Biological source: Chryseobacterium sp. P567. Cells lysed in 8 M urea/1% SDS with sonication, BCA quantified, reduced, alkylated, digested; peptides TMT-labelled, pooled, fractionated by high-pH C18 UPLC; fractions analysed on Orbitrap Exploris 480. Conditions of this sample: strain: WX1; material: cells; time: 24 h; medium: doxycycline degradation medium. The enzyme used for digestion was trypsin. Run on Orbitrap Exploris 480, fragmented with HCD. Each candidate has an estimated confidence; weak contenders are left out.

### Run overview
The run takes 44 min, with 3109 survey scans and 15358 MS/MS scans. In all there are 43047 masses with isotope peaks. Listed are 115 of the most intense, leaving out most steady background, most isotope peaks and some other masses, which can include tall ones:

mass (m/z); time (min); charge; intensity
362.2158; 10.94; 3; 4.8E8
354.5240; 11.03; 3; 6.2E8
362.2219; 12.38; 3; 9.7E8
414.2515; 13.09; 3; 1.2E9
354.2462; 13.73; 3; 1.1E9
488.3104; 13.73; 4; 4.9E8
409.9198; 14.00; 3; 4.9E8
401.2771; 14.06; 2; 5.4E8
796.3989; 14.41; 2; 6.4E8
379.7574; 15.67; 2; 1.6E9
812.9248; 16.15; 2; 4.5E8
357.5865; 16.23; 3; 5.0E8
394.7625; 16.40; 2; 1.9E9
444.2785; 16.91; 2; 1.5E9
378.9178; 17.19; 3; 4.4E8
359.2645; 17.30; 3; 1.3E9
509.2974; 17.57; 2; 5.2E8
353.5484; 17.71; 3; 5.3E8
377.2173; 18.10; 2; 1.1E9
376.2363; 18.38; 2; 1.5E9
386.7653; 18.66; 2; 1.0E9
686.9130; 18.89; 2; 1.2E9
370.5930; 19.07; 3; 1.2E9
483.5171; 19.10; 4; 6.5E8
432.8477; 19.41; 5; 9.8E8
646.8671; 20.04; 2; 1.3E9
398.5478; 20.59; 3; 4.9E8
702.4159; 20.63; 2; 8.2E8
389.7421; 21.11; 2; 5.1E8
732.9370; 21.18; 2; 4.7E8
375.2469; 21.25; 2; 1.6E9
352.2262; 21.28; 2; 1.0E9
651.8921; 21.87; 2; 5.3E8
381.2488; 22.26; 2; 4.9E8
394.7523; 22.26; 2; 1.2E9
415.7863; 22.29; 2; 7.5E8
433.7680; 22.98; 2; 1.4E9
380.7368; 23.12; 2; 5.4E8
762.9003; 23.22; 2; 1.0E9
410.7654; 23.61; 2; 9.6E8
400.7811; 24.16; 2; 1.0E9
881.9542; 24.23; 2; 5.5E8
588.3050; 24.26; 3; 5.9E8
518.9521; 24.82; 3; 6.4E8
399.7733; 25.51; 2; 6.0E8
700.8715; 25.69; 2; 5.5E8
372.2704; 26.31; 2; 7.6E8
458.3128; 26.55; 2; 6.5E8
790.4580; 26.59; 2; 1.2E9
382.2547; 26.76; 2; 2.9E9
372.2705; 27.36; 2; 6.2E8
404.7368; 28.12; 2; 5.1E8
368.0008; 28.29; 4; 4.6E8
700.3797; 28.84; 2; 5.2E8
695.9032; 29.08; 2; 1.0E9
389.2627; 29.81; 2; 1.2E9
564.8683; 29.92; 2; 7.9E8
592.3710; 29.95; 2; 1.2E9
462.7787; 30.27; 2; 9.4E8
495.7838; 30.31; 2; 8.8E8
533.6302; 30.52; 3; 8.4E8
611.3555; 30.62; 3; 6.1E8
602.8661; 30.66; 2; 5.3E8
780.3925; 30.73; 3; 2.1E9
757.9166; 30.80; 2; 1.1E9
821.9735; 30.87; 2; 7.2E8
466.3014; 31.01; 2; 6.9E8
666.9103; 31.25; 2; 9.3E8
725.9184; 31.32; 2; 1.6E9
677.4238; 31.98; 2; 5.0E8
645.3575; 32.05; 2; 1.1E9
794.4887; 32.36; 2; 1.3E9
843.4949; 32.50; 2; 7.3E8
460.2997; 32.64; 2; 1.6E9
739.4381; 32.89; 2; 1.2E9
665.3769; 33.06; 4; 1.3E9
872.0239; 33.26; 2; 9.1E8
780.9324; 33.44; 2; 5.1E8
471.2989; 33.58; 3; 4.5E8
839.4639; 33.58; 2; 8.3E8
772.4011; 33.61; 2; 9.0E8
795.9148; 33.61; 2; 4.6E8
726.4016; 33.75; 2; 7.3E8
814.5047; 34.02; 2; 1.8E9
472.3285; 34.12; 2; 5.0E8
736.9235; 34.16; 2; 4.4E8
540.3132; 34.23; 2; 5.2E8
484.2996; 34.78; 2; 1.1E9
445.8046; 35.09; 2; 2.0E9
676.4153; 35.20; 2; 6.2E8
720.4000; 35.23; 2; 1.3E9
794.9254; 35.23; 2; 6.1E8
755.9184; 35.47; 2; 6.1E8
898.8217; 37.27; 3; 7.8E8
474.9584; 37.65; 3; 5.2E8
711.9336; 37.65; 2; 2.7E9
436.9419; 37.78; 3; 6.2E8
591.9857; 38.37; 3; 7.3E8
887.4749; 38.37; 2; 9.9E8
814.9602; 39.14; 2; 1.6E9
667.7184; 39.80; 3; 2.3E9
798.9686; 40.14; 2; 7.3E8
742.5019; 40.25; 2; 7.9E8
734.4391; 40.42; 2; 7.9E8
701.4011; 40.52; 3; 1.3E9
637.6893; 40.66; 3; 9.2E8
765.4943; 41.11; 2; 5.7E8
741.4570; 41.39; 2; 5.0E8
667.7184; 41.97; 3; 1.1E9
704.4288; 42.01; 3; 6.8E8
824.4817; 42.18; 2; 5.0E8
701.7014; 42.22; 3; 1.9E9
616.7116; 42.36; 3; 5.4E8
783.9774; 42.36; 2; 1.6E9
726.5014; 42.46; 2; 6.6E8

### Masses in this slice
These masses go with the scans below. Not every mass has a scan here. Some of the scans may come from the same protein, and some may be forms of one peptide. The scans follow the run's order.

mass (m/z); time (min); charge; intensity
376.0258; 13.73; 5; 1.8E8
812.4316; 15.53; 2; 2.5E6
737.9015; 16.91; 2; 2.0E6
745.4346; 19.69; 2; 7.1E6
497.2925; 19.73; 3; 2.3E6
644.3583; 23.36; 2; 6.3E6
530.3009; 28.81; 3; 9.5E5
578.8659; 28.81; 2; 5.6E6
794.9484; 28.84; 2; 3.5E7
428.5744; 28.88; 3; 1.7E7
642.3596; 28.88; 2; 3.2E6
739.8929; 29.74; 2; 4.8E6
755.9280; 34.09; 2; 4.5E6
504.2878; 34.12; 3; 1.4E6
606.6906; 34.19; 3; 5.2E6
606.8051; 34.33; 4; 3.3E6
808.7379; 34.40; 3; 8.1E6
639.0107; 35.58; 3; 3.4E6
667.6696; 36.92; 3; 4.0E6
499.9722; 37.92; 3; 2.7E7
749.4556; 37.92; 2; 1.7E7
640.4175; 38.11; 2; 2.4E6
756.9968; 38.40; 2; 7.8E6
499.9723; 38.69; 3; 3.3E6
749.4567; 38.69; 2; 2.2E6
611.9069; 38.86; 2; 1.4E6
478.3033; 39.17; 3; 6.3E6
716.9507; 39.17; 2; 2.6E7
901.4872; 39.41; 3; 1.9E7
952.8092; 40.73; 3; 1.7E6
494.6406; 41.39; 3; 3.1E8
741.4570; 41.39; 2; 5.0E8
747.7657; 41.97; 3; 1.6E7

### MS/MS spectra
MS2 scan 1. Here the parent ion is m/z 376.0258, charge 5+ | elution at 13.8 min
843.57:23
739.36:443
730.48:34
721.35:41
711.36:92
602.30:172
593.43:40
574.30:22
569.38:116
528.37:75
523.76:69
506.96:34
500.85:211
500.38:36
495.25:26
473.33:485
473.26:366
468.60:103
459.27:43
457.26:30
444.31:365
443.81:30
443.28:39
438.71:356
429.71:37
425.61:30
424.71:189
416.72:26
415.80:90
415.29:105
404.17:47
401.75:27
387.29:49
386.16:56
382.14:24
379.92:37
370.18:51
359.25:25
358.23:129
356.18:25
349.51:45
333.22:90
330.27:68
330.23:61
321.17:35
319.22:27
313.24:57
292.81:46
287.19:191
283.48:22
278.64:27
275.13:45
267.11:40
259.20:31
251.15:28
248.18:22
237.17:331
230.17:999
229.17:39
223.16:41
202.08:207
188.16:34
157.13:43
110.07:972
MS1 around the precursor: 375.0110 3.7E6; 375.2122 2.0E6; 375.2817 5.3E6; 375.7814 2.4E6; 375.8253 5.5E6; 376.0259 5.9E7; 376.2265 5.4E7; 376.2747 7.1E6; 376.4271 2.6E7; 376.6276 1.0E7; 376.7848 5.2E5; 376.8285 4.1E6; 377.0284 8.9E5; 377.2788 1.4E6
Putative peptide: [TMT6plex]-GADEHHIGK[TMT6plex]PK[TMT6plex] (almost certain, 99%)
Ion assignments: 110.07 -> imm. H | 223.16 -> HI-CO internal | 230.17 -> tag ion | 237.17 -> y2++ | 251.15 -> HI internal | 259.20 -> a1 | 267.11 -> EH internal | 275.13 -> HH internal | 287.19 -> b1 | 292.81 -> b6+++ | 330.23 -> a2 | 349.51 -> b8+++ | 358.23 -> b2 | 359.25 -> y1-NH3 | 370.18 -> b5++ | 379.92 -> y6+++ | 382.14 -> DEH internal | 386.16 -> EHH-H2O internal | 387.29 -> GK[TMT6plex]-CO internal | 404.17 -> EHH internal | 415.29 -> GK[TMT6plex] internal | 415.80 -> y3++ | 425.61 -> y7+++ | 429.71 -> b6-H2O++ | 438.71 -> b6++ | 444.31 -> y4++ | 468.60 -> b9+++ | 473.26 -> b3 | 473.33 -> y2 | 495.25 -> b7++ | 500.85 -> y5++ | 506.96 -> y9+++ | 523.76 -> b8++ | 528.37 -> IGK[TMT6plex] internal | 569.38 -> y6++ | 574.30 -> a4 | 602.30 -> b4 | 711.36 -> a5 | 721.35 -> b5-H2O | 739.36 -> b5

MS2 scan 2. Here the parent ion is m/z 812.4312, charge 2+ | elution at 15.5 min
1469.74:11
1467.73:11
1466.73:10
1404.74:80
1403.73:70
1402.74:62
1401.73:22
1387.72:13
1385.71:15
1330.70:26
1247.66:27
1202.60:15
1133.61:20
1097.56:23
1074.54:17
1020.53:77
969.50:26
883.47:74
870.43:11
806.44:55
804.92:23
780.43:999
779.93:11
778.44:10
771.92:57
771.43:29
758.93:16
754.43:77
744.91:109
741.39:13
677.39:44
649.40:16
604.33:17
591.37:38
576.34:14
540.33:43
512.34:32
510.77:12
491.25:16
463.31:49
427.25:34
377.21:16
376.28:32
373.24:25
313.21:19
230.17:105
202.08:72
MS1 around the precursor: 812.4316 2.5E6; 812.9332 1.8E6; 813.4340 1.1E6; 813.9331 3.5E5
Putative peptide: [TMT6plex]-M[Oxidation]NLHEYQSK[TMT6plex] (almost certain, 99%)
Ion assignments: 230.17 -> tag ion | 376.28 -> y1 | 377.21 -> b1 | 427.25 -> b2-CH4SO | 463.31 -> y2 | 491.25 -> b2 | 510.77 -> y6++ | 540.33 -> b3-CH4SO | 576.34 -> a3 | 591.37 -> y3 | 604.33 -> b3 | 677.39 -> b4-CH4SO | 741.39 -> b4 | 754.43 -> y4 | 780.43 -> p-CH4SO++ | 806.44 -> b5-CH4SO | 870.43 -> b5 | 883.47 -> y5 | 969.50 -> b6-CH4SO | 1020.53 -> y6 | 1097.56 -> b7-CH4SO | 1133.61 -> y7 | 1247.66 -> y8

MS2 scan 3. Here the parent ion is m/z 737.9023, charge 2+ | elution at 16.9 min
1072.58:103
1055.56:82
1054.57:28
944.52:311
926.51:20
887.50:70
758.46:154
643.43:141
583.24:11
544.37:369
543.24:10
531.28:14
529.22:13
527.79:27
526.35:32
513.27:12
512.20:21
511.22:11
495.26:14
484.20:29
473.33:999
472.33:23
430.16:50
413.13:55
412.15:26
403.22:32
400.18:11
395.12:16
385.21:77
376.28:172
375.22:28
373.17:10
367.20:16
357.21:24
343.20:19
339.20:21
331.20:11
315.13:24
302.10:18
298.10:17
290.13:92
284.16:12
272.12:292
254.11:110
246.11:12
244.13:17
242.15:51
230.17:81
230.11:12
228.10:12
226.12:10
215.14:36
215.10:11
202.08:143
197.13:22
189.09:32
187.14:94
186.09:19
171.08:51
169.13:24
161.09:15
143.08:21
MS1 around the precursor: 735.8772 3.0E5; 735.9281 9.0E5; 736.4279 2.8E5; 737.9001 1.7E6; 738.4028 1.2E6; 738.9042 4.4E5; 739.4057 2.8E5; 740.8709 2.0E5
Putative peptide: TSTIQGEDVAPK[TMT6plex] (almost certain, 99%)
Ion assignments: 161.09 -> a2 | 171.08 -> b2-H2O | 186.09 -> QG internal | 187.14 -> TI-CO internal | 189.09 -> b2 | 197.13 -> TI-H2O internal | 215.10 -> DV internal | 215.14 -> TI internal | 230.17 -> tag ion | 242.15 -> IQ internal | 272.12 -> b3-H2O | 290.13 -> b3 | 302.10 -> GED internal | 315.13 -> QGE internal | 343.20 -> TIQ internal | 375.22 -> a4 | 376.28 -> y1 | 385.21 -> b4-H2O | 403.22 -> b4 | 430.16 -> QGED internal | 473.33 -> y2 | 513.27 -> b5-H2O | 526.35 -> y3-H2O | 527.79 -> y8-H2O++ | 531.28 -> b5 | 544.37 -> y3 | 643.43 -> y4 | 758.46 -> y5 | 887.50 -> y6 | 926.51 -> y7-H2O | 944.52 -> y7 | 1054.57 -> y8-H2O | 1055.56 -> y8-NH3 | 1072.58 -> y8

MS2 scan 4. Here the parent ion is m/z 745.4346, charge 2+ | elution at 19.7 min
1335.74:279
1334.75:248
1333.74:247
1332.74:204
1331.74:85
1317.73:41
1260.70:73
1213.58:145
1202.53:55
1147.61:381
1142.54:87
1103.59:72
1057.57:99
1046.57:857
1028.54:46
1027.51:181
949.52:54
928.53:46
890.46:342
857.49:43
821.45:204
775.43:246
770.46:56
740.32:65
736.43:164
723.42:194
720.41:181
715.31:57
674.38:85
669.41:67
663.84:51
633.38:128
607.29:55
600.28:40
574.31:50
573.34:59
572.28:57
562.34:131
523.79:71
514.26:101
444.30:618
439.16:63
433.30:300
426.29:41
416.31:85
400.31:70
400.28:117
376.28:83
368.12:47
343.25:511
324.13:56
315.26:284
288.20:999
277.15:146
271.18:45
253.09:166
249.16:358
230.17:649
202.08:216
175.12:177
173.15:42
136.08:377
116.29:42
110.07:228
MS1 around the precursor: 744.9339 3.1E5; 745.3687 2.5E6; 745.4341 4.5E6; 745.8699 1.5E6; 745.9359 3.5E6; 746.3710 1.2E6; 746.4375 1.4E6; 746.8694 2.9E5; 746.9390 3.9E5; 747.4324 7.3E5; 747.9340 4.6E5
Putative peptide: [TMT6plex]-ITPQTSAEGK[TMT6plex] (almost certain, 99%)
Ion assignments: 230.17 -> tag ion | 315.26 -> a1 | 343.25 -> b1 | 376.28 -> y1 | 416.31 -> a2 | 426.29 -> b2-H2O | 433.30 -> y2 | 444.30 -> b2 | 523.79 -> y8++ | 562.34 -> y3 | 574.31 -> y9++ | 633.38 -> y4 | 669.41 -> b4 | 720.41 -> y5 | 736.43 -> p-H2O++ | 770.46 -> b5 | 821.45 -> y6 | 857.49 -> b6 | 928.53 -> b7 | 949.52 -> y7 | 1046.57 -> y8 | 1057.57 -> b8 | 1147.61 -> y9

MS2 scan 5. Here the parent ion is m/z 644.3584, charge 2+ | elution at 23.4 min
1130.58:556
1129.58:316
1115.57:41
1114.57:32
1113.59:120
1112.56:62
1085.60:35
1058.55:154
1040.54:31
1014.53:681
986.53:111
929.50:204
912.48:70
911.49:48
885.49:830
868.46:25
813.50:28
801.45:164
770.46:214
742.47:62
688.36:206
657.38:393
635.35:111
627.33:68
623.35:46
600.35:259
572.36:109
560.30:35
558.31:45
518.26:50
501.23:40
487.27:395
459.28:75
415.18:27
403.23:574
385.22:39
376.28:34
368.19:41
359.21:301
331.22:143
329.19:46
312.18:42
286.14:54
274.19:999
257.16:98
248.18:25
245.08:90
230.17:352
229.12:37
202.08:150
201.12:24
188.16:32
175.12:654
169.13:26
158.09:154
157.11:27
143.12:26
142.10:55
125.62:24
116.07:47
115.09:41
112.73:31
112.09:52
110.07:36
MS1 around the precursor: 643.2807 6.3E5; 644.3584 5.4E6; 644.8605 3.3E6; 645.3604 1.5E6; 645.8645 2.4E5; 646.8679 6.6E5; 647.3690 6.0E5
Putative peptide: [TMT6plex]-EQIGIDEVR (almost certain, 99%)
Ion assignments: 112.09 -> imm. R-NH3 | 157.11 -> y1-H2O | 158.09 -> y1-NH3 | 175.12 -> y1 | 201.12 -> ID-CO internal | 229.12 -> ID internal | 230.17 -> tag ion | 245.08 -> DE internal | 257.16 -> y2-NH3 | 274.19 -> y2 | 286.14 -> GID internal | 331.22 -> a1 | 359.21 -> b1 | 385.22 -> y3-H2O | 403.23 -> y3 | 415.18 -> GIDE internal | 459.28 -> a2 | 487.27 -> b2 | 501.23 -> y4-NH3 | 518.26 -> y4 | 572.36 -> a3 | 600.35 -> b3 | 635.35 -> p-H2O++ | 657.38 -> b4 | 688.36 -> y6 | 742.47 -> a5 | 770.46 -> b5 | 801.45 -> y7 | 868.46 -> b6-NH3 | 885.49 -> b6 | 911.49 -> y8-H2O | 912.48 -> y8-NH3 | 929.50 -> y8 | 986.53 -> a7 | 1014.53 -> b7 | 1085.60 -> a8 | 1113.59 -> b8

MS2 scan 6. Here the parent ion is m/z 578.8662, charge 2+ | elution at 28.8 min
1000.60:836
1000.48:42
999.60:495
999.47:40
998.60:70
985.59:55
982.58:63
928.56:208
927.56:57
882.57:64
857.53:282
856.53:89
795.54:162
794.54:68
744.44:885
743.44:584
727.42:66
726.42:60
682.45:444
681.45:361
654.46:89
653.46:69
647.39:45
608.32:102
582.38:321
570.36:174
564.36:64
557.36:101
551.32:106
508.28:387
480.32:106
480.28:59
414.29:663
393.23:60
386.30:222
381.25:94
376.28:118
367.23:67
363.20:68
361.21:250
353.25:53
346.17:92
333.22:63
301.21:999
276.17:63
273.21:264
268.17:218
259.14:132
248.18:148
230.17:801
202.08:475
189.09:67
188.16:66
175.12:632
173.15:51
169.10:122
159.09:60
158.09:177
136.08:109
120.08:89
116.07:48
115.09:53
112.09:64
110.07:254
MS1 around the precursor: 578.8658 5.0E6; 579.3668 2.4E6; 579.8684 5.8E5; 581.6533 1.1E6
Putative peptide: [TMT6plex]-AIPAVISTR (almost certain, 99%)
Ion assignments: 112.09 -> imm. R-NH3 | 158.09 -> y1-NH3 | 175.12 -> y1 | 230.17 -> tag ion | 259.14 -> y2-NH3 | 268.17 -> PAV internal | 273.21 -> a1 | 276.17 -> y2 | 301.21 -> b1 | 346.17 -> y3-NH3 | 363.20 -> y3 | 381.25 -> IPAV internal | 386.30 -> a2 | 414.29 -> b2 | 582.38 -> b4 | 653.46 -> a5 | 681.45 -> b5 | 726.42 -> y7-NH3 | 743.44 -> y7 | 794.54 -> b6 | 856.53 -> y8

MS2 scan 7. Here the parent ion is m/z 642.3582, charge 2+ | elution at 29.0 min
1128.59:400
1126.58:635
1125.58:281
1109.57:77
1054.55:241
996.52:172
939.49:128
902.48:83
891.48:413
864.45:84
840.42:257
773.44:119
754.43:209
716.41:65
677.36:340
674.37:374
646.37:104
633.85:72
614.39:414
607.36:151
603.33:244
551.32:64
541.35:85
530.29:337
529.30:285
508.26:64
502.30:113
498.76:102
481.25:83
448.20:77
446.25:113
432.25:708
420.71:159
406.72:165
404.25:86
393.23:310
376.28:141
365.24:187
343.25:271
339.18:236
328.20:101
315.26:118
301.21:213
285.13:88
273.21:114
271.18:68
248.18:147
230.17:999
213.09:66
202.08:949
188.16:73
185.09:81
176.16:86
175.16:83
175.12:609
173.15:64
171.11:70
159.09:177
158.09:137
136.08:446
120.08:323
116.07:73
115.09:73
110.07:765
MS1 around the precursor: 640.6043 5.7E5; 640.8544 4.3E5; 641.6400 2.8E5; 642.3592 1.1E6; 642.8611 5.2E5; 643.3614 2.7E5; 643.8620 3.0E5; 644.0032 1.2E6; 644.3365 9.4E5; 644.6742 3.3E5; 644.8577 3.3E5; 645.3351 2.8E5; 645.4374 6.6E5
Putative peptide: [TMT6plex]-YHFYVGLR (almost certain, 99%)
Ion assignments: 110.07 -> imm. H | 120.08 -> imm. F | 136.08 -> imm. Y | 158.09 -> y1-NH3 | 175.12 -> y1 | 230.17 -> tag ion | 271.18 -> y2-NH3 | 328.20 -> y3-NH3 | 365.24 -> a1 | 393.23 -> b1 | 420.71 -> b4++ | 446.25 -> y7++ | 448.20 -> HFY internal | 498.76 -> b6++ | 502.30 -> a2 | 530.29 -> b2 | 607.36 -> y5 | 633.85 -> p-NH3++ | 677.36 -> b3 | 754.43 -> y6 | 840.42 -> b4 | 891.48 -> y7 | 939.49 -> b5 | 996.52 -> b6

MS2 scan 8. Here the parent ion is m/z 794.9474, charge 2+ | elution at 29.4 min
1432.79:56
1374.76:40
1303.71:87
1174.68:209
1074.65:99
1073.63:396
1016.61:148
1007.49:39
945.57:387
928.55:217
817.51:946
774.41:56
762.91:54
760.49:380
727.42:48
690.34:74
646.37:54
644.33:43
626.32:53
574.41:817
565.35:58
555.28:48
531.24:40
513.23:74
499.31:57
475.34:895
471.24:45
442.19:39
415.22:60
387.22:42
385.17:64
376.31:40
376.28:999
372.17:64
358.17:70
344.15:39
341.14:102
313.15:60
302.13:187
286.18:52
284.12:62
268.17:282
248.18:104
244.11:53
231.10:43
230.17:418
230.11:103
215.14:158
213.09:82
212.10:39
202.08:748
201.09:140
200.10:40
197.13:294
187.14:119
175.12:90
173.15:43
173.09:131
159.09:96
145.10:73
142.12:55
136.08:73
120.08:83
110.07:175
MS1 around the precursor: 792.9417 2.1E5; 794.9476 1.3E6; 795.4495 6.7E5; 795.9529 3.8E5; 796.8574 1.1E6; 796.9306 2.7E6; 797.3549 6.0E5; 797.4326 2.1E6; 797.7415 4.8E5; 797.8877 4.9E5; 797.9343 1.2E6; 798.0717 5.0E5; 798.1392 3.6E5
Putative peptide: LTAETGAQGWVVK[TMT6plex] (almost certain, 99%)
Ion assignments: 145.10 -> TA-CO internal | 159.09 -> imm. W | 173.09 -> TA internal | 187.14 -> a2 | 197.13 -> b2-H2O | 200.10 -> AQ internal | 201.09 -> AE internal | 212.10 -> TGA-H2O internal | 213.09 -> ET-H2O internal | 215.14 -> b2 | 230.11 -> TGA internal | 230.17 -> tag ion | 231.10 -> ET internal | 244.11 -> GW internal | 268.17 -> b3-H2O | 284.12 -> TAE-H2O internal | 286.18 -> b3 | 302.13 -> TAE internal | 358.17 -> TGAQ internal | 372.17 -> QGW internal | 376.28 -> y1 | 387.22 -> a4 | 415.22 -> b4 | 475.34 -> y2 | 555.28 -> b6-H2O | 574.41 -> y3 | 626.32 -> b7-H2O | 644.33 -> b7 | 760.49 -> y4 | 817.51 -> y5 | 928.55 -> y6-NH3 | 945.57 -> y6 | 1016.61 -> y7 | 1073.63 -> y8 | 1174.68 -> y9 | 1303.71 -> y10 | 1374.76 -> y11

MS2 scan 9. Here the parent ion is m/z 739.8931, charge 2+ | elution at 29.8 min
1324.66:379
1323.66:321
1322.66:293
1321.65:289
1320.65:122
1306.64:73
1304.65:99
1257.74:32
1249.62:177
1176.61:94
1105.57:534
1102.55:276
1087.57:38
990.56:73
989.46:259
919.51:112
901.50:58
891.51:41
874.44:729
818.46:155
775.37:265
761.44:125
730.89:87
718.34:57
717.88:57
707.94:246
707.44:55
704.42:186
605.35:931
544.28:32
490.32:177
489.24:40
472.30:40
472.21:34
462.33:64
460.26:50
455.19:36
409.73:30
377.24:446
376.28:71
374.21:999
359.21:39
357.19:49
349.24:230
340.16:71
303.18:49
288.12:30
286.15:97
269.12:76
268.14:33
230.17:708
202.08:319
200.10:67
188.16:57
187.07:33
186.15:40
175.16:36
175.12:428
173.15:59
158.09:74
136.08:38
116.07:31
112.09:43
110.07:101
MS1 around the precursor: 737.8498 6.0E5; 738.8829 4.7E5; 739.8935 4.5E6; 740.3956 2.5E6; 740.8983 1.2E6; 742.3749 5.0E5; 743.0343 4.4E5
Putative peptide: [TMT6plex]-FLDVGGTADAQR (almost certain, 99%)
Ion assignments: 112.09 -> imm. R-NH3 | 158.09 -> y1-NH3 | 175.12 -> y1 | 187.07 -> AD internal | 200.10 -> AQ internal | 230.17 -> tag ion | 286.15 -> y2-NH3 | 288.12 -> TAD internal | 303.18 -> y2 | 349.24 -> a1 | 357.19 -> y3-NH3 | 374.21 -> y3 | 377.24 -> b1 | 462.33 -> a2 | 472.21 -> y4-NH3 | 489.24 -> y4 | 490.32 -> b2 | 605.35 -> b3 | 704.42 -> b4 | 718.34 -> y7 | 730.89 -> p-H2O++ | 761.44 -> b5 | 775.37 -> y8 | 818.46 -> b6 | 874.44 -> y9 | 891.51 -> a7 | 901.50 -> b7-H2O | 919.51 -> b7 | 989.46 -> y10 | 1102.55 -> y11 | 1105.57 -> b9 | 1176.61 -> b10

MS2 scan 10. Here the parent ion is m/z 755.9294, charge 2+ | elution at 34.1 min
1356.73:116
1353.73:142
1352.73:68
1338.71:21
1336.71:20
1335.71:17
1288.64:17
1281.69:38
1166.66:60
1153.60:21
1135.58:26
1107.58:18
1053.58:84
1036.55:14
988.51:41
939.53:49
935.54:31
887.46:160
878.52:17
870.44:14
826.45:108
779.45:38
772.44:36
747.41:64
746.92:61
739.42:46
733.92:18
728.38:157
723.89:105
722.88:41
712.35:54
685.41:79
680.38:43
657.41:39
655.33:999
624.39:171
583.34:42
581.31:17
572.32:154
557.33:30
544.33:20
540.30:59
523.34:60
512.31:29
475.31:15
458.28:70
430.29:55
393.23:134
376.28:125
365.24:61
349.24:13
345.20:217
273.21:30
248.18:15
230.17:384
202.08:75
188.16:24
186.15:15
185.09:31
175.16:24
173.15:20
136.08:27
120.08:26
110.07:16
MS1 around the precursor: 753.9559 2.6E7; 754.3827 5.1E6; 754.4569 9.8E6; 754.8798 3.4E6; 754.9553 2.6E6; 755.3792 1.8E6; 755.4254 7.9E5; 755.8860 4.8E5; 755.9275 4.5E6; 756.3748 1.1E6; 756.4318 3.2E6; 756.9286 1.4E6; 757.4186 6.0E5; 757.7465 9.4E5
Putative peptide: [TMT6plex]-DLNLSAEYK[TMT6plex] (almost certain, 99%)
Ion assignments: 136.08 -> imm. Y | 230.17 -> tag ion | 345.20 -> b1 | 376.28 -> y1 | 430.29 -> a2 | 458.28 -> b2 | 544.33 -> a3 | 572.32 -> b3 | 657.41 -> a4 | 685.41 -> b4 | 739.42 -> y4 | 746.92 -> p-H2O++ | 747.41 -> p-NH3++ | 772.44 -> b5 | 826.45 -> y5 | 939.53 -> y6 | 1036.55 -> y7-NH3 | 1053.58 -> y7 | 1107.58 -> a8 | 1135.58 -> b8 | 1166.66 -> y8

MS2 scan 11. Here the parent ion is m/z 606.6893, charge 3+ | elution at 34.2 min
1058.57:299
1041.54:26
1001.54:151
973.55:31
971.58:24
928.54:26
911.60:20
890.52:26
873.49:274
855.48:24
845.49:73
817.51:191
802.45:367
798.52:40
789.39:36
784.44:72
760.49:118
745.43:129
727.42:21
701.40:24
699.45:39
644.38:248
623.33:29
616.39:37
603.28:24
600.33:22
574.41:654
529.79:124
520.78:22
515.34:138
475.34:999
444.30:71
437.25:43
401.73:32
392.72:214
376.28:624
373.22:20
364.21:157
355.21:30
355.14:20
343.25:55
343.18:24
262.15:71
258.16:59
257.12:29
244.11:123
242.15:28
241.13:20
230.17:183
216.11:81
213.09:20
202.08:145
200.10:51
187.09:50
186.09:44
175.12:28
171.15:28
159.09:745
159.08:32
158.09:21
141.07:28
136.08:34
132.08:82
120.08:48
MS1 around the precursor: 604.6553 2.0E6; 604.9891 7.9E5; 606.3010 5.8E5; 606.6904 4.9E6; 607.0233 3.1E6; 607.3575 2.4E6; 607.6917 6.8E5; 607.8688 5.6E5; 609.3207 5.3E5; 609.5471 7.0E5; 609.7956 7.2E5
Against scan 8, this peptide measures about 229.17 Da heavier. Recurring here: that scan's y1, y2, y3, y4 and y5. Moved by the same mass: that scan's b2 to 444.30, b3 to 515.34, b4 to 644.38, b7 to 873.49.
Putative peptide: [TMT6plex]-LTAETGAQGWVVK[TMT6plex] (almost certain, 99%)
Ion assignments: 141.07 -> TG-H2O internal | 158.09 -> QG-CO internal | 159.08 -> TG internal | 159.09 -> imm. W | 186.09 -> QG internal | 200.10 -> AQ internal | 216.11 -> GW-CO internal | 230.17 -> tag ion | 244.11 -> GW internal | 257.12 -> GAQ internal | 343.18 -> GWV internal | 343.25 -> b1 | 376.28 -> y1 | 444.30 -> b2 | 475.34 -> y2 | 515.34 -> b3 | 574.41 -> y3 | 616.39 -> a4 | 644.38 -> b4 | 727.42 -> b5-H2O | 745.43 -> b5 | 760.49 -> y4 | 784.44 -> b6-H2O | 802.45 -> b6 | 817.51 -> y5 | 845.49 -> a7 | 855.48 -> b7-H2O | 873.49 -> b7 | 928.54 -> y6-NH3 | 973.55 -> a8 | 1001.54 -> b8 | 1041.54 -> b9-NH3 | 1058.57 -> b9

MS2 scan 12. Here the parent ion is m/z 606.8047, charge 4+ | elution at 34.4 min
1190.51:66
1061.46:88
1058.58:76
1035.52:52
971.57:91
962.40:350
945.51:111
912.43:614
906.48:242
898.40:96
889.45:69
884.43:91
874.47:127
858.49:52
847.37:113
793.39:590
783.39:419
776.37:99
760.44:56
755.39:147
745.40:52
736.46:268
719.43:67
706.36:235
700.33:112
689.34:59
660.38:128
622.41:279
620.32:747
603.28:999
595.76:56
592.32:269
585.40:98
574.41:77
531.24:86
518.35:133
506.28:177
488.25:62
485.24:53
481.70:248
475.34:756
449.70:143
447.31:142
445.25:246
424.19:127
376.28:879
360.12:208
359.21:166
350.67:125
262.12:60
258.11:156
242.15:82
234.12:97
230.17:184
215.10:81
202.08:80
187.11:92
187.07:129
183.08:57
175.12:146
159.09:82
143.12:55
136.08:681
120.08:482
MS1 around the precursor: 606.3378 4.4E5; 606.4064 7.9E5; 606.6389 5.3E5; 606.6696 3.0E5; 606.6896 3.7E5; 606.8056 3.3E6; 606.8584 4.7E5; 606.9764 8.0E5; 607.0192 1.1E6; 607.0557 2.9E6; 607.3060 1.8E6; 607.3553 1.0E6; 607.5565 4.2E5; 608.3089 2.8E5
Putative peptide: [TMT6plex]-EEDPM[Oxidation]DVEAGEAGLNFVK[TMT6plex] (almost certain, 99%)
Ion assignments: 120.08 -> imm. F | 230.17 -> tag ion | 242.15 -> AGL internal | 258.11 -> EAG internal | 359.21 -> b1 | 360.12 -> DPM[Oxidation] internal | 376.28 -> y1 | 475.34 -> y2 | 488.25 -> b2 | 603.28 -> b3 | 622.41 -> y3 | 700.33 -> b4 | 719.43 -> y4-NH3 | 736.46 -> y4 | 847.37 -> b5 | 898.40 -> b6-CH4SO | 962.40 -> b6 | 1061.46 -> b7 | 1190.51 -> b8

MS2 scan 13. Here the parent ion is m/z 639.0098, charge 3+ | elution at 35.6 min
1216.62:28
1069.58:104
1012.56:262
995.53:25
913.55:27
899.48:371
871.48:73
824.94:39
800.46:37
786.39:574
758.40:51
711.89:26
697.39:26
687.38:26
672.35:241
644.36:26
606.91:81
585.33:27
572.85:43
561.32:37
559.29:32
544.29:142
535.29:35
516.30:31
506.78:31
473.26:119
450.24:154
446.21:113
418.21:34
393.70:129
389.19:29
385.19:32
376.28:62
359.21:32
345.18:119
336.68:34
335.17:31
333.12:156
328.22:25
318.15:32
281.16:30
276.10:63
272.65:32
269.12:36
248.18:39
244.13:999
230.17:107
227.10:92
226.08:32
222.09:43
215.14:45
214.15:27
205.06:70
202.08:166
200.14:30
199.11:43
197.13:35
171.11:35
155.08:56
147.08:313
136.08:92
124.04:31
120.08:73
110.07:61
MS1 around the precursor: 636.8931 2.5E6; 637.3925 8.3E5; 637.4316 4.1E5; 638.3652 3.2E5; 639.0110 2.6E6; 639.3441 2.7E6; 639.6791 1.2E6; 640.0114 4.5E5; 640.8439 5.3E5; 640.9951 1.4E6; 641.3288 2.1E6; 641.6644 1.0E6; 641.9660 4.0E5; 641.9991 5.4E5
Putative peptide: [TMT6plex]-ENAQNIIGM[Oxidation]QLITPQ (almost certain, 99%)
Ion assignments: 147.08 -> y1 | 171.11 -> IG internal | 197.13 -> IT-H2O internal | 199.11 -> TP internal | 205.06 -> GM[Oxidation] internal | 215.14 -> IT internal | 227.10 -> y2-NH3 | 230.17 -> tag ion | 244.13 -> y2 | 276.10 -> M[Oxidation]Q internal | 318.15 -> IGM[Oxidation] internal | 328.22 -> LIT internal | 333.12 -> GM[Oxidation]Q internal | 345.18 -> y3 | 359.21 -> b1 | 389.19 -> M[Oxidation]QL internal | 446.21 -> IGM[Oxidation]Q internal | 473.26 -> b2 | 516.30 -> a3 | 544.29 -> b3 | 644.36 -> a4 | 672.35 -> b4 | 758.40 -> a5 | 786.39 -> b5 | 871.48 -> a6 | 899.48 -> b6 | 995.53 -> b7-NH3 | 1012.56 -> b7 | 1069.58 -> b8 | 1216.62 -> b9

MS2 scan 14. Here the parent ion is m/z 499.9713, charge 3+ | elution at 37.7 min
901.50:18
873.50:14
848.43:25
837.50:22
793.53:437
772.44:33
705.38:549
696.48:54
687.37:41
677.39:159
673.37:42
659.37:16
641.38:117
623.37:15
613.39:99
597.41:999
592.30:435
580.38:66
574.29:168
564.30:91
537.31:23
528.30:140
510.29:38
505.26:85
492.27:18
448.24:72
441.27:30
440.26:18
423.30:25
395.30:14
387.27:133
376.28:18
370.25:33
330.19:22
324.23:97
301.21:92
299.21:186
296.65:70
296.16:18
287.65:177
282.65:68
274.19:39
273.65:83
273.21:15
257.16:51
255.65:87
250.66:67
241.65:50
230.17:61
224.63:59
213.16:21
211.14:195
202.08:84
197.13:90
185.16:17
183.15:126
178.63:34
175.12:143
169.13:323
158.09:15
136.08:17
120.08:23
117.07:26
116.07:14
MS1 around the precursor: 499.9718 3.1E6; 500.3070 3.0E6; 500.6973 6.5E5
Putative peptide: [TMT6plex]-AM[Oxidation]GSLPVPLIVR (almost certain, 99%)
Ion assignments: 158.09 -> y1-NH3 | 169.13 -> PV-CO internal | 175.12 -> y1 | 183.15 -> LP-CO internal | 185.16 -> IV-CO internal | 197.13 -> PV internal | 211.14 -> LP internal | 213.16 -> IV internal | 230.17 -> tag ion | 257.16 -> y2-NH3 | 273.21 -> a1 | 274.19 -> y2 | 299.21 -> y5++ | 301.21 -> b1 | 324.23 -> PLI internal | 370.25 -> y3-NH3 | 387.27 -> y3 | 423.30 -> VPLI internal | 441.27 -> b3-CH4SO | 448.24 -> b2 | 505.26 -> b3 | 528.30 -> b4-CH4SO | 564.30 -> a4 | 574.29 -> b4-H2O | 580.38 -> y5-NH3 | 592.30 -> b4 | 597.41 -> y5 | 641.38 -> b5-CH4SO | 677.39 -> a5 | 687.37 -> b5-H2O | 696.48 -> y6 | 705.38 -> b5 | 793.53 -> y7 | 837.50 -> b7-CH4SO | 873.50 -> a7 | 901.50 -> b7

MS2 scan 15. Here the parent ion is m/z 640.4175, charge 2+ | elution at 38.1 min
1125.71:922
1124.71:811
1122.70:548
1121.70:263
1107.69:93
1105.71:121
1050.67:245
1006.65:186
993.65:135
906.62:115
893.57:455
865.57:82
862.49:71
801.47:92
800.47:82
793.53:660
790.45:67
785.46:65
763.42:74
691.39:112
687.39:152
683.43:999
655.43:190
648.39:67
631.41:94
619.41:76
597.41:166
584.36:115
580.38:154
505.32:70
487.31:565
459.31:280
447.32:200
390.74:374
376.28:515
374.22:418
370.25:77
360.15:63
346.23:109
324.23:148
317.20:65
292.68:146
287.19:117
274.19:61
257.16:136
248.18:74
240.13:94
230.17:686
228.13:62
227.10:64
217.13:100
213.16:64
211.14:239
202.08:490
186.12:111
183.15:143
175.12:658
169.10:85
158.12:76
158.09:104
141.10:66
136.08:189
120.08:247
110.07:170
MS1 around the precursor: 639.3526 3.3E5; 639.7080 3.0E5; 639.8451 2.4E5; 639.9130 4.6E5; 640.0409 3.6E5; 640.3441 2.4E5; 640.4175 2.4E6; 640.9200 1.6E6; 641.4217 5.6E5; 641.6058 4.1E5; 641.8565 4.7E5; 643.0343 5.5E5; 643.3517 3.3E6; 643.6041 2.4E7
Against scan 14, this peptide measures about 218.07 Da lighter. The peaks in common include scan 14's y1, y2, y5 and y7. Moved by the same mass: that scan's b3 to 287.19 (b1 here), b4 to 374.22 (b2 here), b5 to 487.31 (b3 here), b7 to 683.43 (b5 here).
Putative peptide: [TMT6plex]-GSLPVPLIVR (almost certain, 99%)
Ion assignments: 158.09 -> y1-NH3 | 175.12 -> y1 | 183.15 -> LP-CO internal | 211.14 -> LP internal | 213.16 -> IV internal | 230.17 -> tag ion | 257.16 -> y2-NH3 | 274.19 -> y2 | 287.19 -> b1 | 324.23 -> PLI internal | 346.23 -> a2 | 370.25 -> y3-NH3 | 374.22 -> b2 | 459.31 -> a3 | 487.31 -> b3 | 580.38 -> y5-NH3 | 584.36 -> b4 | 597.41 -> y5 | 631.41 -> p-H2O++ | 655.43 -> a5 | 683.43 -> b5 | 793.53 -> y7 | 865.57 -> a7 | 893.57 -> b7 | 906.62 -> y8 | 993.65 -> y9 | 1006.65 -> b8 | 1105.71 -> b9

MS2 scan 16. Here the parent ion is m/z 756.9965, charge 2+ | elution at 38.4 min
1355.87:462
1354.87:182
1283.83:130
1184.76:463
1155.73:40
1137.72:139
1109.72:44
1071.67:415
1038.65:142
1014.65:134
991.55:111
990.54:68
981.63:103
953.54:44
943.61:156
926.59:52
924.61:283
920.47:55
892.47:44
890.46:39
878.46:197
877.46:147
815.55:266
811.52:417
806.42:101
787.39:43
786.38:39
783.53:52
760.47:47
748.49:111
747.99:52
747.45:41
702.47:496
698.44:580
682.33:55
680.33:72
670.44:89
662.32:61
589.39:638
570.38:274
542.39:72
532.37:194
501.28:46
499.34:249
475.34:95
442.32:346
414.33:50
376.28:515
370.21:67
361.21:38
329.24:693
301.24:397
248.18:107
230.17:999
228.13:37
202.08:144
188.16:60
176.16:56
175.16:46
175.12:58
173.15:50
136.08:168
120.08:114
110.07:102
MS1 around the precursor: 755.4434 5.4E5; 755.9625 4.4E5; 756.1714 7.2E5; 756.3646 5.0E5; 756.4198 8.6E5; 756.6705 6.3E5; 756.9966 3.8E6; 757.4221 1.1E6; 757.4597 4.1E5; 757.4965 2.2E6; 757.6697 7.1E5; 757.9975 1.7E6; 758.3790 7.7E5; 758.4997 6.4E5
Putative peptide: [TMT6plex]-VLGAQILGGVK[TMT6plex] (almost certain, 99%)
Ion assignments: 228.13 -> LGG internal | 230.17 -> tag ion | 301.24 -> a1 | 329.24 -> b1 | 370.21 -> LGAQ internal | 376.28 -> y1 | 414.33 -> a2 | 442.32 -> b2 | 475.34 -> y2 | 499.34 -> b3 | 532.37 -> y3 | 542.39 -> a4 | 570.38 -> b4 | 589.39 -> y4 | 670.44 -> a5 | 698.44 -> b5 | 702.47 -> y5 | 747.99 -> p-H2O++ | 748.49 -> p-NH3++ | 783.53 -> a6 | 811.52 -> b6 | 815.55 -> y6 | 924.61 -> b7 | 926.59 -> y7-NH3 | 943.61 -> y7 | 981.63 -> b8 | 1014.65 -> y8 | 1038.65 -> b9 | 1071.67 -> y9 | 1109.72 -> a10 | 1137.72 -> b10 | 1184.76 -> y10

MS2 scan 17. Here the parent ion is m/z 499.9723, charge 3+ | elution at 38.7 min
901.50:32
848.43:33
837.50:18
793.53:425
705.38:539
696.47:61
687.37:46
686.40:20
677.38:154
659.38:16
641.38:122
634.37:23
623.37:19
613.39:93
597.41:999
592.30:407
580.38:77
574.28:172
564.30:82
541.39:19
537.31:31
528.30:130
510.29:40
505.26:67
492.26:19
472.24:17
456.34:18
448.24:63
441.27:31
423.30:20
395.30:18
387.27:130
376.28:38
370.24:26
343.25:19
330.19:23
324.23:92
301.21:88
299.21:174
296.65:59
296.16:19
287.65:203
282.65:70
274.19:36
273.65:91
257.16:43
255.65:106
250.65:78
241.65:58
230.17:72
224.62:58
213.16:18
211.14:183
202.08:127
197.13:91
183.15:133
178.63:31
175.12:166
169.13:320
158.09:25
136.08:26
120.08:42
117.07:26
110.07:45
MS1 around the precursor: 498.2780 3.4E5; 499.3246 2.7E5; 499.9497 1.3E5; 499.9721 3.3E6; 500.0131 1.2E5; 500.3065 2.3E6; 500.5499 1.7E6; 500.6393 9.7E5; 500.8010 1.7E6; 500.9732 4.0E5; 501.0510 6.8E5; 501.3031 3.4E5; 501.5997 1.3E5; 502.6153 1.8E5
Same precursor as scan 14. Shared peaks include that scan's b7, y1, y2, y3, y5, y5++, y6 and y7.
Putative peptide: [TMT6plex]-AM[Oxidation]GSLPVPLIVR (almost certain, 99%)
Ion assignments: 158.09 -> y1-NH3 | 169.13 -> PV-CO internal | 175.12 -> y1 | 183.15 -> LP-CO internal | 197.13 -> PV internal | 211.14 -> LP internal | 213.16 -> IV internal | 230.17 -> tag ion | 257.16 -> y2-NH3 | 274.19 -> y2 | 299.21 -> y5++ | 301.21 -> b1 | 324.23 -> PLI internal | 370.24 -> y3-NH3 | 387.27 -> y3 | 423.30 -> VPLI internal | 441.27 -> b3-CH4SO | 448.24 -> b2 | 505.26 -> b3 | 528.30 -> b4-CH4SO | 564.30 -> a4 | 574.28 -> b4-H2O | 580.38 -> y5-NH3 | 592.30 -> b4 | 597.41 -> y5 | 641.38 -> b5-CH4SO | 677.38 -> a5 | 687.37 -> b5-H2O | 696.47 -> y6 | 705.38 -> b5 | 793.53 -> y7 | 837.50 -> b7-CH4SO | 901.50 -> b7

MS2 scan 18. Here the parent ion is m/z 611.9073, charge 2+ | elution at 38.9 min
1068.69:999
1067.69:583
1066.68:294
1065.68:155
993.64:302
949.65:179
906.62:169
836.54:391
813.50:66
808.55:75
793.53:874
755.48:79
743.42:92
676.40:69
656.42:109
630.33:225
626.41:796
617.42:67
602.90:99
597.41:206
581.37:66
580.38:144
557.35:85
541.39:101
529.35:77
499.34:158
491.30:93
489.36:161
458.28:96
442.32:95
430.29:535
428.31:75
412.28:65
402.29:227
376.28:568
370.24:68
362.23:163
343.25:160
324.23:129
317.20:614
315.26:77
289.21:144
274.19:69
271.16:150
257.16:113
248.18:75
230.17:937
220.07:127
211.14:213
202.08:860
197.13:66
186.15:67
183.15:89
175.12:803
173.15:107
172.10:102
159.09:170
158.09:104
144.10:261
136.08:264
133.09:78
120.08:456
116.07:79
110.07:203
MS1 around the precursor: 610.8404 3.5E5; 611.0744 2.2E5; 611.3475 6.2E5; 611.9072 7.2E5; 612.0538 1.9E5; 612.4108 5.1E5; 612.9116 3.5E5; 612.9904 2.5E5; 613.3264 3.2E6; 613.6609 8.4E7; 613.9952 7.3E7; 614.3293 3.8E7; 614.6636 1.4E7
Relative to scan 15, this peptide measures about 57.02 Da lighter. The peaks in common include scan 15's y1, y2, y5, y7 and y8. Shifted by that mass: that scan's b2 to 317.20 (b1 here), b3 to 430.29 (b2 here), b5 to 626.41 (b4 here), b7 to 836.54 (b6 here).
Putative peptide: [TMT6plex]-SLPVPLIVR (almost certain, 99%)
Ion assignments: 158.09 -> y1-NH3 | 175.12 -> y1 | 230.17 -> tag ion | 257.16 -> y2-NH3 | 274.19 -> y2 | 289.21 -> a1 | 317.20 -> b1 | 324.23 -> PLI internal | 370.24 -> y3-NH3 | 402.29 -> a2 | 412.28 -> b2-H2O | 430.29 -> b2 | 499.34 -> a3 | 580.38 -> y5-NH3 | 597.41 -> y5 | 602.90 -> p-H2O++ | 626.41 -> b4 | 793.53 -> y7 | 808.55 -> a6 | 836.54 -> b6 | 906.62 -> y8

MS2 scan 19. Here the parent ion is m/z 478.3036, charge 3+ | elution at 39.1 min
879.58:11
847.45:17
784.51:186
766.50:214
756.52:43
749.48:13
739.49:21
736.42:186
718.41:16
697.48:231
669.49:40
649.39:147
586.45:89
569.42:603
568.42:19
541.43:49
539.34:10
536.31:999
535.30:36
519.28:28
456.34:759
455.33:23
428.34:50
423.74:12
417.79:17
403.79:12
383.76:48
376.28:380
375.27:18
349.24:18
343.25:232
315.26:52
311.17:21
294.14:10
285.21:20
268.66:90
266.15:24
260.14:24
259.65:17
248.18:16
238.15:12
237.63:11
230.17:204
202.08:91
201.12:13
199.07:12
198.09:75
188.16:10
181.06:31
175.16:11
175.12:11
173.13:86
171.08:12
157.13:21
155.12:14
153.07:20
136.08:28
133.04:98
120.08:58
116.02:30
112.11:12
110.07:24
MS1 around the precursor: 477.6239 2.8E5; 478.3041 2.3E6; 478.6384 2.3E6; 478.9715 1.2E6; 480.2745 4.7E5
Putative peptide: [TMT6plex]-LLLQSLC[Carbamidomethyl]K[TMT6plex] (almost certain, 99%)
Ion assignments: 133.04 -> imm. C(cam) | 173.13 -> SL-CO internal | 201.12 -> SL internal | 230.17 -> tag ion | 260.14 -> y2-NH3++ | 268.66 -> y2++ | 315.26 -> a1 | 343.25 -> b1 | 376.28 -> y1 | 423.74 -> y5-H2O++ | 428.34 -> a2 | 456.34 -> b2 | 519.28 -> y2-NH3 | 536.31 -> y2 | 541.43 -> a3 | 569.42 -> b3 | 649.39 -> y3 | 669.49 -> a4 | 697.48 -> b4 | 718.41 -> y4-H2O | 736.42 -> y4 | 756.52 -> a5 | 766.50 -> b5-H2O | 784.51 -> b5 | 847.45 -> y5-NH3 | 879.58 -> b6-H2O

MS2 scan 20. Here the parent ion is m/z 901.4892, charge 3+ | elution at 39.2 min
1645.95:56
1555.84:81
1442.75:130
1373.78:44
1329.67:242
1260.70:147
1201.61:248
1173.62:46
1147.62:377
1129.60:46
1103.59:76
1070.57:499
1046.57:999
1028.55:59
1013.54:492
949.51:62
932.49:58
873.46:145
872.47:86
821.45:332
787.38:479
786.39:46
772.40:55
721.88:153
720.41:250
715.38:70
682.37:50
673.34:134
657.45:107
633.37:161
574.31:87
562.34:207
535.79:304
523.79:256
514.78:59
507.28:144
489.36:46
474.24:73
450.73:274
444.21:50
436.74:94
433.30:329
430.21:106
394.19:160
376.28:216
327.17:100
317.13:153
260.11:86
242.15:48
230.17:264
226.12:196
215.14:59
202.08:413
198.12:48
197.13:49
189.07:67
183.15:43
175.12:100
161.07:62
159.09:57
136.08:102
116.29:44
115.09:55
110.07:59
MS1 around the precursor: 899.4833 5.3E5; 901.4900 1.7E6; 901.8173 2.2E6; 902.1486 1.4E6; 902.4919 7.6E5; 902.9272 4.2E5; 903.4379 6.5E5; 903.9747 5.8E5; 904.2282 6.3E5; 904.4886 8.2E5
Compared with scan 4, the neutral mass is about 1212.59 Da heavier. Shared peaks include scan 4's y4, y5, y6, y7, y8, y8++, y9 and y9++. Moved by the same mass: scan 4's b1 to 1555.84 (b12 here).
Putative peptide: [TMT6plex]-EN[Deamidated]AQNIIGMQLITPQTSAEGK[TMT6plex] (highly likely, 95%)
Ion assignments: 161.07 -> GM-CO internal | 189.07 -> GM internal | 197.13 -> IT-H2O internal | 198.12 -> PQ-CO internal | 215.14 -> IT internal | 226.12 -> PQ internal | 230.17 -> tag ion | 242.15 -> QL internal | 260.11 -> MQ internal | 317.13 -> GMQ internal | 327.17 -> TPQ internal | 376.28 -> y1 | 430.21 -> IGMQ internal | 433.30 -> y2 | 474.24 -> b2 | 514.78 -> y8-H2O++ | 523.79 -> y8++ | 562.34 -> y3 | 574.31 -> y9++ | 633.37 -> y4 | 673.34 -> b4 | 720.41 -> y5 | 787.38 -> b5 | 821.45 -> y6 | 932.49 -> y7-NH3 | 949.51 -> y7 | 1013.54 -> b7 | 1028.55 -> y8-H2O | 1046.57 -> y8 | 1070.57 -> b8 | 1129.60 -> y9-H2O | 1147.62 -> y9 | 1173.62 -> a9 | 1201.61 -> b9 | 1260.70 -> y10 | 1329.67 -> b10 | 1373.78 -> y11 | 1442.75 -> b11 | 1555.84 -> b12

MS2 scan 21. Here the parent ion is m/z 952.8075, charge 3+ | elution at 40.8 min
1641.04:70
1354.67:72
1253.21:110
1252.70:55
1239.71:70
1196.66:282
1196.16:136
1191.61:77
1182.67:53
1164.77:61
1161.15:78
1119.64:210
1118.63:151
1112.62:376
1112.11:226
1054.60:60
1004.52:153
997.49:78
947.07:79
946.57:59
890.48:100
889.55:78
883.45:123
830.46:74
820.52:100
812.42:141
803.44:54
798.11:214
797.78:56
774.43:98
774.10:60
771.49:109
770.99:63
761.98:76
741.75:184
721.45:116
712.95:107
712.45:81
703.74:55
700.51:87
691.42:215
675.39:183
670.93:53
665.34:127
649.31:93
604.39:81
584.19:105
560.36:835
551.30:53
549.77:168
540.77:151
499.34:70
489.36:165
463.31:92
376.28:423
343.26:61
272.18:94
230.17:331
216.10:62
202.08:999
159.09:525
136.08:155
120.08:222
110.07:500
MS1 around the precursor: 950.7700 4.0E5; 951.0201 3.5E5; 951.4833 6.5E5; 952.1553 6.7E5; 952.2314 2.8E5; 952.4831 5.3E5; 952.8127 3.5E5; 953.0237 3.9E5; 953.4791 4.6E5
Putative peptide: [TMT6plex]-SAYNFANTFSAVYDDGNVSDIK[TMT6plex] (almost certain, 99%)
Ion assignments: 120.08 -> imm. F | 136.08 -> imm. Y | 230.17 -> tag ion | 376.28 -> y1 | 489.36 -> y2 | 551.30 -> b3 | 604.39 -> y3 | 665.34 -> b4 | 691.42 -> y4 | 812.42 -> b5 | 883.45 -> b6 | 997.49 -> b7 | 1191.61 -> y9 | 1354.67 -> y10

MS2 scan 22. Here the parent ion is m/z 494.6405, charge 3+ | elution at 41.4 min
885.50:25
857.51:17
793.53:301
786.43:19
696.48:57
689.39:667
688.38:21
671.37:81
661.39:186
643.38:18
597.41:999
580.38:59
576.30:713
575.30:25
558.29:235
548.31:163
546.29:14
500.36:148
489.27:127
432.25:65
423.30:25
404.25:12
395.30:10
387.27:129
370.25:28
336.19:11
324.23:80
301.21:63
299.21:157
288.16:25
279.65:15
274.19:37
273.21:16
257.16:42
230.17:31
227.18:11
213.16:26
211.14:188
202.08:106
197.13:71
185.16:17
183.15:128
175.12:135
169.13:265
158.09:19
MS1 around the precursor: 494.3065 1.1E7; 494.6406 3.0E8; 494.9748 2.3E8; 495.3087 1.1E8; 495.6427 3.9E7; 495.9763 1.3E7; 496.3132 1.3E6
Compared with scan 14, this peptide measures about 15.99 Da lighter. The peaks in common include scan 14's b1, y1, y2, y3, y5, y5++, y6 and y7. Shifted by that mass: scan 14's b2 to 432.25, b3 to 489.27, b4 to 576.30, b5 to 689.39, b7 to 885.50.
Putative peptide: [TMT6plex]-AMGSLPVPLIVR (almost certain, 99%)
Ion assignments: 158.09 -> y1-NH3 | 169.13 -> PV-CO internal | 175.12 -> y1 | 183.15 -> LP-CO internal | 185.16 -> IV-CO internal | 197.13 -> PV internal | 211.14 -> LP internal | 213.16 -> IV internal | 227.18 -> LI internal | 230.17 -> tag ion | 257.16 -> y2-NH3 | 273.21 -> a1 | 274.19 -> y2 | 299.21 -> y5++ | 301.21 -> b1 | 324.23 -> PLI internal | 370.25 -> y3-NH3 | 387.27 -> y3 | 404.25 -> a2 | 423.30 -> VPLI internal | 432.25 -> b2 | 489.27 -> b3 | 500.36 -> y4 | 548.31 -> a4 | 558.29 -> b4-H2O | 576.30 -> b4 | 580.38 -> y5-NH3 | 597.41 -> y5 | 661.39 -> a5 | 671.37 -> b5-H2O | 689.39 -> b5 | 696.48 -> y6 | 786.43 -> b6 | 793.53 -> y7 | 857.51 -> a7 | 885.50 -> b7

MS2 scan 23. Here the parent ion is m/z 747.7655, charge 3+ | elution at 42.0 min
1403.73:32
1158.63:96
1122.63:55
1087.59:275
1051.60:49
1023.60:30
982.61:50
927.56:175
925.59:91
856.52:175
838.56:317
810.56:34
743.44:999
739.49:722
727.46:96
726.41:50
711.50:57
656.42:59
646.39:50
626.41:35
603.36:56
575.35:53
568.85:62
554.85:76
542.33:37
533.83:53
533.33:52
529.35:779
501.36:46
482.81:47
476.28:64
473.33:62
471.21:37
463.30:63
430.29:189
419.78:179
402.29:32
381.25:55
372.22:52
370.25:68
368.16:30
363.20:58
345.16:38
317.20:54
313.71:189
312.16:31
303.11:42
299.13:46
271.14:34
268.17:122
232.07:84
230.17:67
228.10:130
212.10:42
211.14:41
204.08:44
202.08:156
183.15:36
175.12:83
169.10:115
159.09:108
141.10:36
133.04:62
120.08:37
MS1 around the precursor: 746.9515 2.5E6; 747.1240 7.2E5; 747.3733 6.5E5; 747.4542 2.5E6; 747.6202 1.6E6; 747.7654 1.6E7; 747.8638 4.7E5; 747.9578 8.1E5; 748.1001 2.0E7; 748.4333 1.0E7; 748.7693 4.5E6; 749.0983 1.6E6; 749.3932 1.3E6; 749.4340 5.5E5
Relative to scan 6, the neutral mass is about 1084.56 Da heavier. Recurring here: scan 6's y1, y3, y7 and y8.
Putative peptide: [TMT6plex]-SIVPLVSGTAC[Carbamidomethyl]AIPAVISTR (almost certain, 99%)
Ion assignments: 133.04 -> imm. C(cam) | 141.10 -> PA-CO internal | 169.10 -> PA internal | 175.12 -> y1 | 183.15 -> PL-CO internal | 204.08 -> AC[Carbamidomethyl]-CO internal | 211.14 -> PL internal | 230.17 -> tag ion | 232.07 -> AC[Carbamidomethyl] internal | 268.17 -> PAV internal | 303.11 -> AC[Carbamidomethyl]A internal | 317.20 -> b1 | 345.16 -> C[Carbamidomethyl]AI internal | 363.20 -> y3 | 372.22 -> y7++ | 381.25 -> IPAV internal | 402.29 -> a2 | 430.29 -> b2 | 476.28 -> y4 | 501.36 -> a3 | 529.35 -> b3 | 575.35 -> y5 | 626.41 -> b4 | 646.39 -> y6 | 711.50 -> a5 | 726.41 -> y7-NH3 | 739.49 -> b5 | 743.44 -> y7 | 810.56 -> a6 | 838.56 -> b6 | 856.52 -> y8 | 925.59 -> b7 | 927.56 -> y9 | 982.61 -> b8 | 1087.59 -> y10 | 1158.63 -> y11 | 1403.73 -> y14

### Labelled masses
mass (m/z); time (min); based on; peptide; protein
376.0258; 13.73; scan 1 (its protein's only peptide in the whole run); [TMT6plex]-GADEHHIGK[TMT6plex]PK[TMT6plex]; Phenylacetate-CoA oxygenase (A0A0N1KRG9) (rests on one peptide)
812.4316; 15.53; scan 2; [TMT6plex]-M[Oxidation]NLHEYQSK[TMT6plex]; sucC
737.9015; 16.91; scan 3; TSTIQGEDVAPK[TMT6plex]; TonB-dependent receptor (A0A411DH30)
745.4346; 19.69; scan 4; [TMT6plex]-ITPQTSAEGK[TMT6plex]; sucC
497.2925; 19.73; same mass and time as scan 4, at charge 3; [TMT6plex]-ITPQTSAEGK[TMT6plex]; sucC
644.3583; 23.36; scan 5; [TMT6plex]-EQIGIDEVR; feoB
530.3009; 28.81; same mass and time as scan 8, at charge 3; LTAETGAQGWVVK[TMT6plex]; sucC
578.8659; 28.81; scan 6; [TMT6plex]-AIPAVISTR; feoB
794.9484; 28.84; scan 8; LTAETGAQGWVVK[TMT6plex]; sucC
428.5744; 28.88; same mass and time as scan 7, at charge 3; [TMT6plex]-YHFYVGLR; TonB-dependent receptor (A0A411DH30)
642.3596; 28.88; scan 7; [TMT6plex]-YHFYVGLR; TonB-dependent receptor (A0A411DH30)
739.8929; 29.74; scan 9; [TMT6plex]-FLDVGGTADAQR; sucC
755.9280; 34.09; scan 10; [TMT6plex]-DLNLSAEYK[TMT6plex]; TonB-dependent receptor (A0A411DH30)
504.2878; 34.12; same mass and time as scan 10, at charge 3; [TMT6plex]-DLNLSAEYK[TMT6plex]; TonB-dependent receptor (A0A411DH30)
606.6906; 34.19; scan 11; [TMT6plex]-LTAETGAQGWVVK[TMT6plex]; sucC
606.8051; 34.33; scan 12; [TMT6plex]-EEDPM[Oxidation]DVEAGEAGLNFVK[TMT6plex]; sucC
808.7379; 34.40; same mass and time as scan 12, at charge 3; [TMT6plex]-EEDPM[Oxidation]DVEAGEAGLNFVK[TMT6plex]; sucC
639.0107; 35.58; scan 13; [TMT6plex]-ENAQNIIGM[Oxidation]QLITPQ; sucC
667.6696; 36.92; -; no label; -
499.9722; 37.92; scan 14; [TMT6plex]-AM[Oxidation]GSLPVPLIVR; sucC
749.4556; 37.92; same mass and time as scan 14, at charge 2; [TMT6plex]-AM[Oxidation]GSLPVPLIVR; sucC
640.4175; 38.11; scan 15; [TMT6plex]-GSLPVPLIVR; sucC
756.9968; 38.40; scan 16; [TMT6plex]-VLGAQILGGVK[TMT6plex]; TonB-dependent receptor (A0A411DH30)
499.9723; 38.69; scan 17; [TMT6plex]-AM[Oxidation]GSLPVPLIVR; sucC
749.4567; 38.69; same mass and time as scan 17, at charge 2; [TMT6plex]-AM[Oxidation]GSLPVPLIVR; sucC
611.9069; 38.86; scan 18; [TMT6plex]-SLPVPLIVR; sucC
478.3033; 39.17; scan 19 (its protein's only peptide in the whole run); [TMT6plex]-LLLQSLC[Carbamidomethyl]K[TMT6plex]; MBL fold metallo-hydrolase (A0A411DPN9) (rests on one peptide)
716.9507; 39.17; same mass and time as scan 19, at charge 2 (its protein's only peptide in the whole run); [TMT6plex]-LLLQSLC[Carbamidomethyl]K[TMT6plex]; MBL fold metallo-hydrolase (A0A411DPN9) (rests on one peptide)
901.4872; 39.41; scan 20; [TMT6plex]-EN[Deamidated]AQNIIGMQLITPQTSAEGK[TMT6plex]; sucC
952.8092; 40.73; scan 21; [TMT6plex]-SAYNFANTFSAVYDDGNVSDIK[TMT6plex]; TonB-dependent receptor (A0A411DH30)
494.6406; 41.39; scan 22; [TMT6plex]-AMGSLPVPLIVR; sucC
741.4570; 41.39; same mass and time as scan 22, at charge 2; [TMT6plex]-AMGSLPVPLIVR; sucC
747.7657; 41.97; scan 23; [TMT6plex]-SIVPLVSGTAC[Carbamidomethyl]AIPAVISTR; feoB

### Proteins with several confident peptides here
- Scans 2, 4, 8, 9, 11, 12, 13, 14, 15, 17, 18, 20 and 22: 10 peptides of Succinate--CoA ligase [ADP-forming] subunit beta (sucC, A0A411DKH7, Chryseobacterium indologenes). These scans cover residues 1-9, 38-50, 75-95, 246-263, 295-306 and 347-358 of its 396 residues.
- Scans 3, 7, 10, 16 and 21: 5 peptides of TonB-dependent receptor (EU348_00040, A0A411DH30, Chryseobacterium indologenes). These scans cover residues 79-90, 378-385, 423-444, 539-547 and 574-584 of its 587 residues.
- Scans 5, 6 and 23: 3 peptides of Ferrous iron transport protein B (feoB, A0A411DSB6, Chryseobacterium indologenes). These scans cover residues 153-161 and 383-402 of its 677 residues.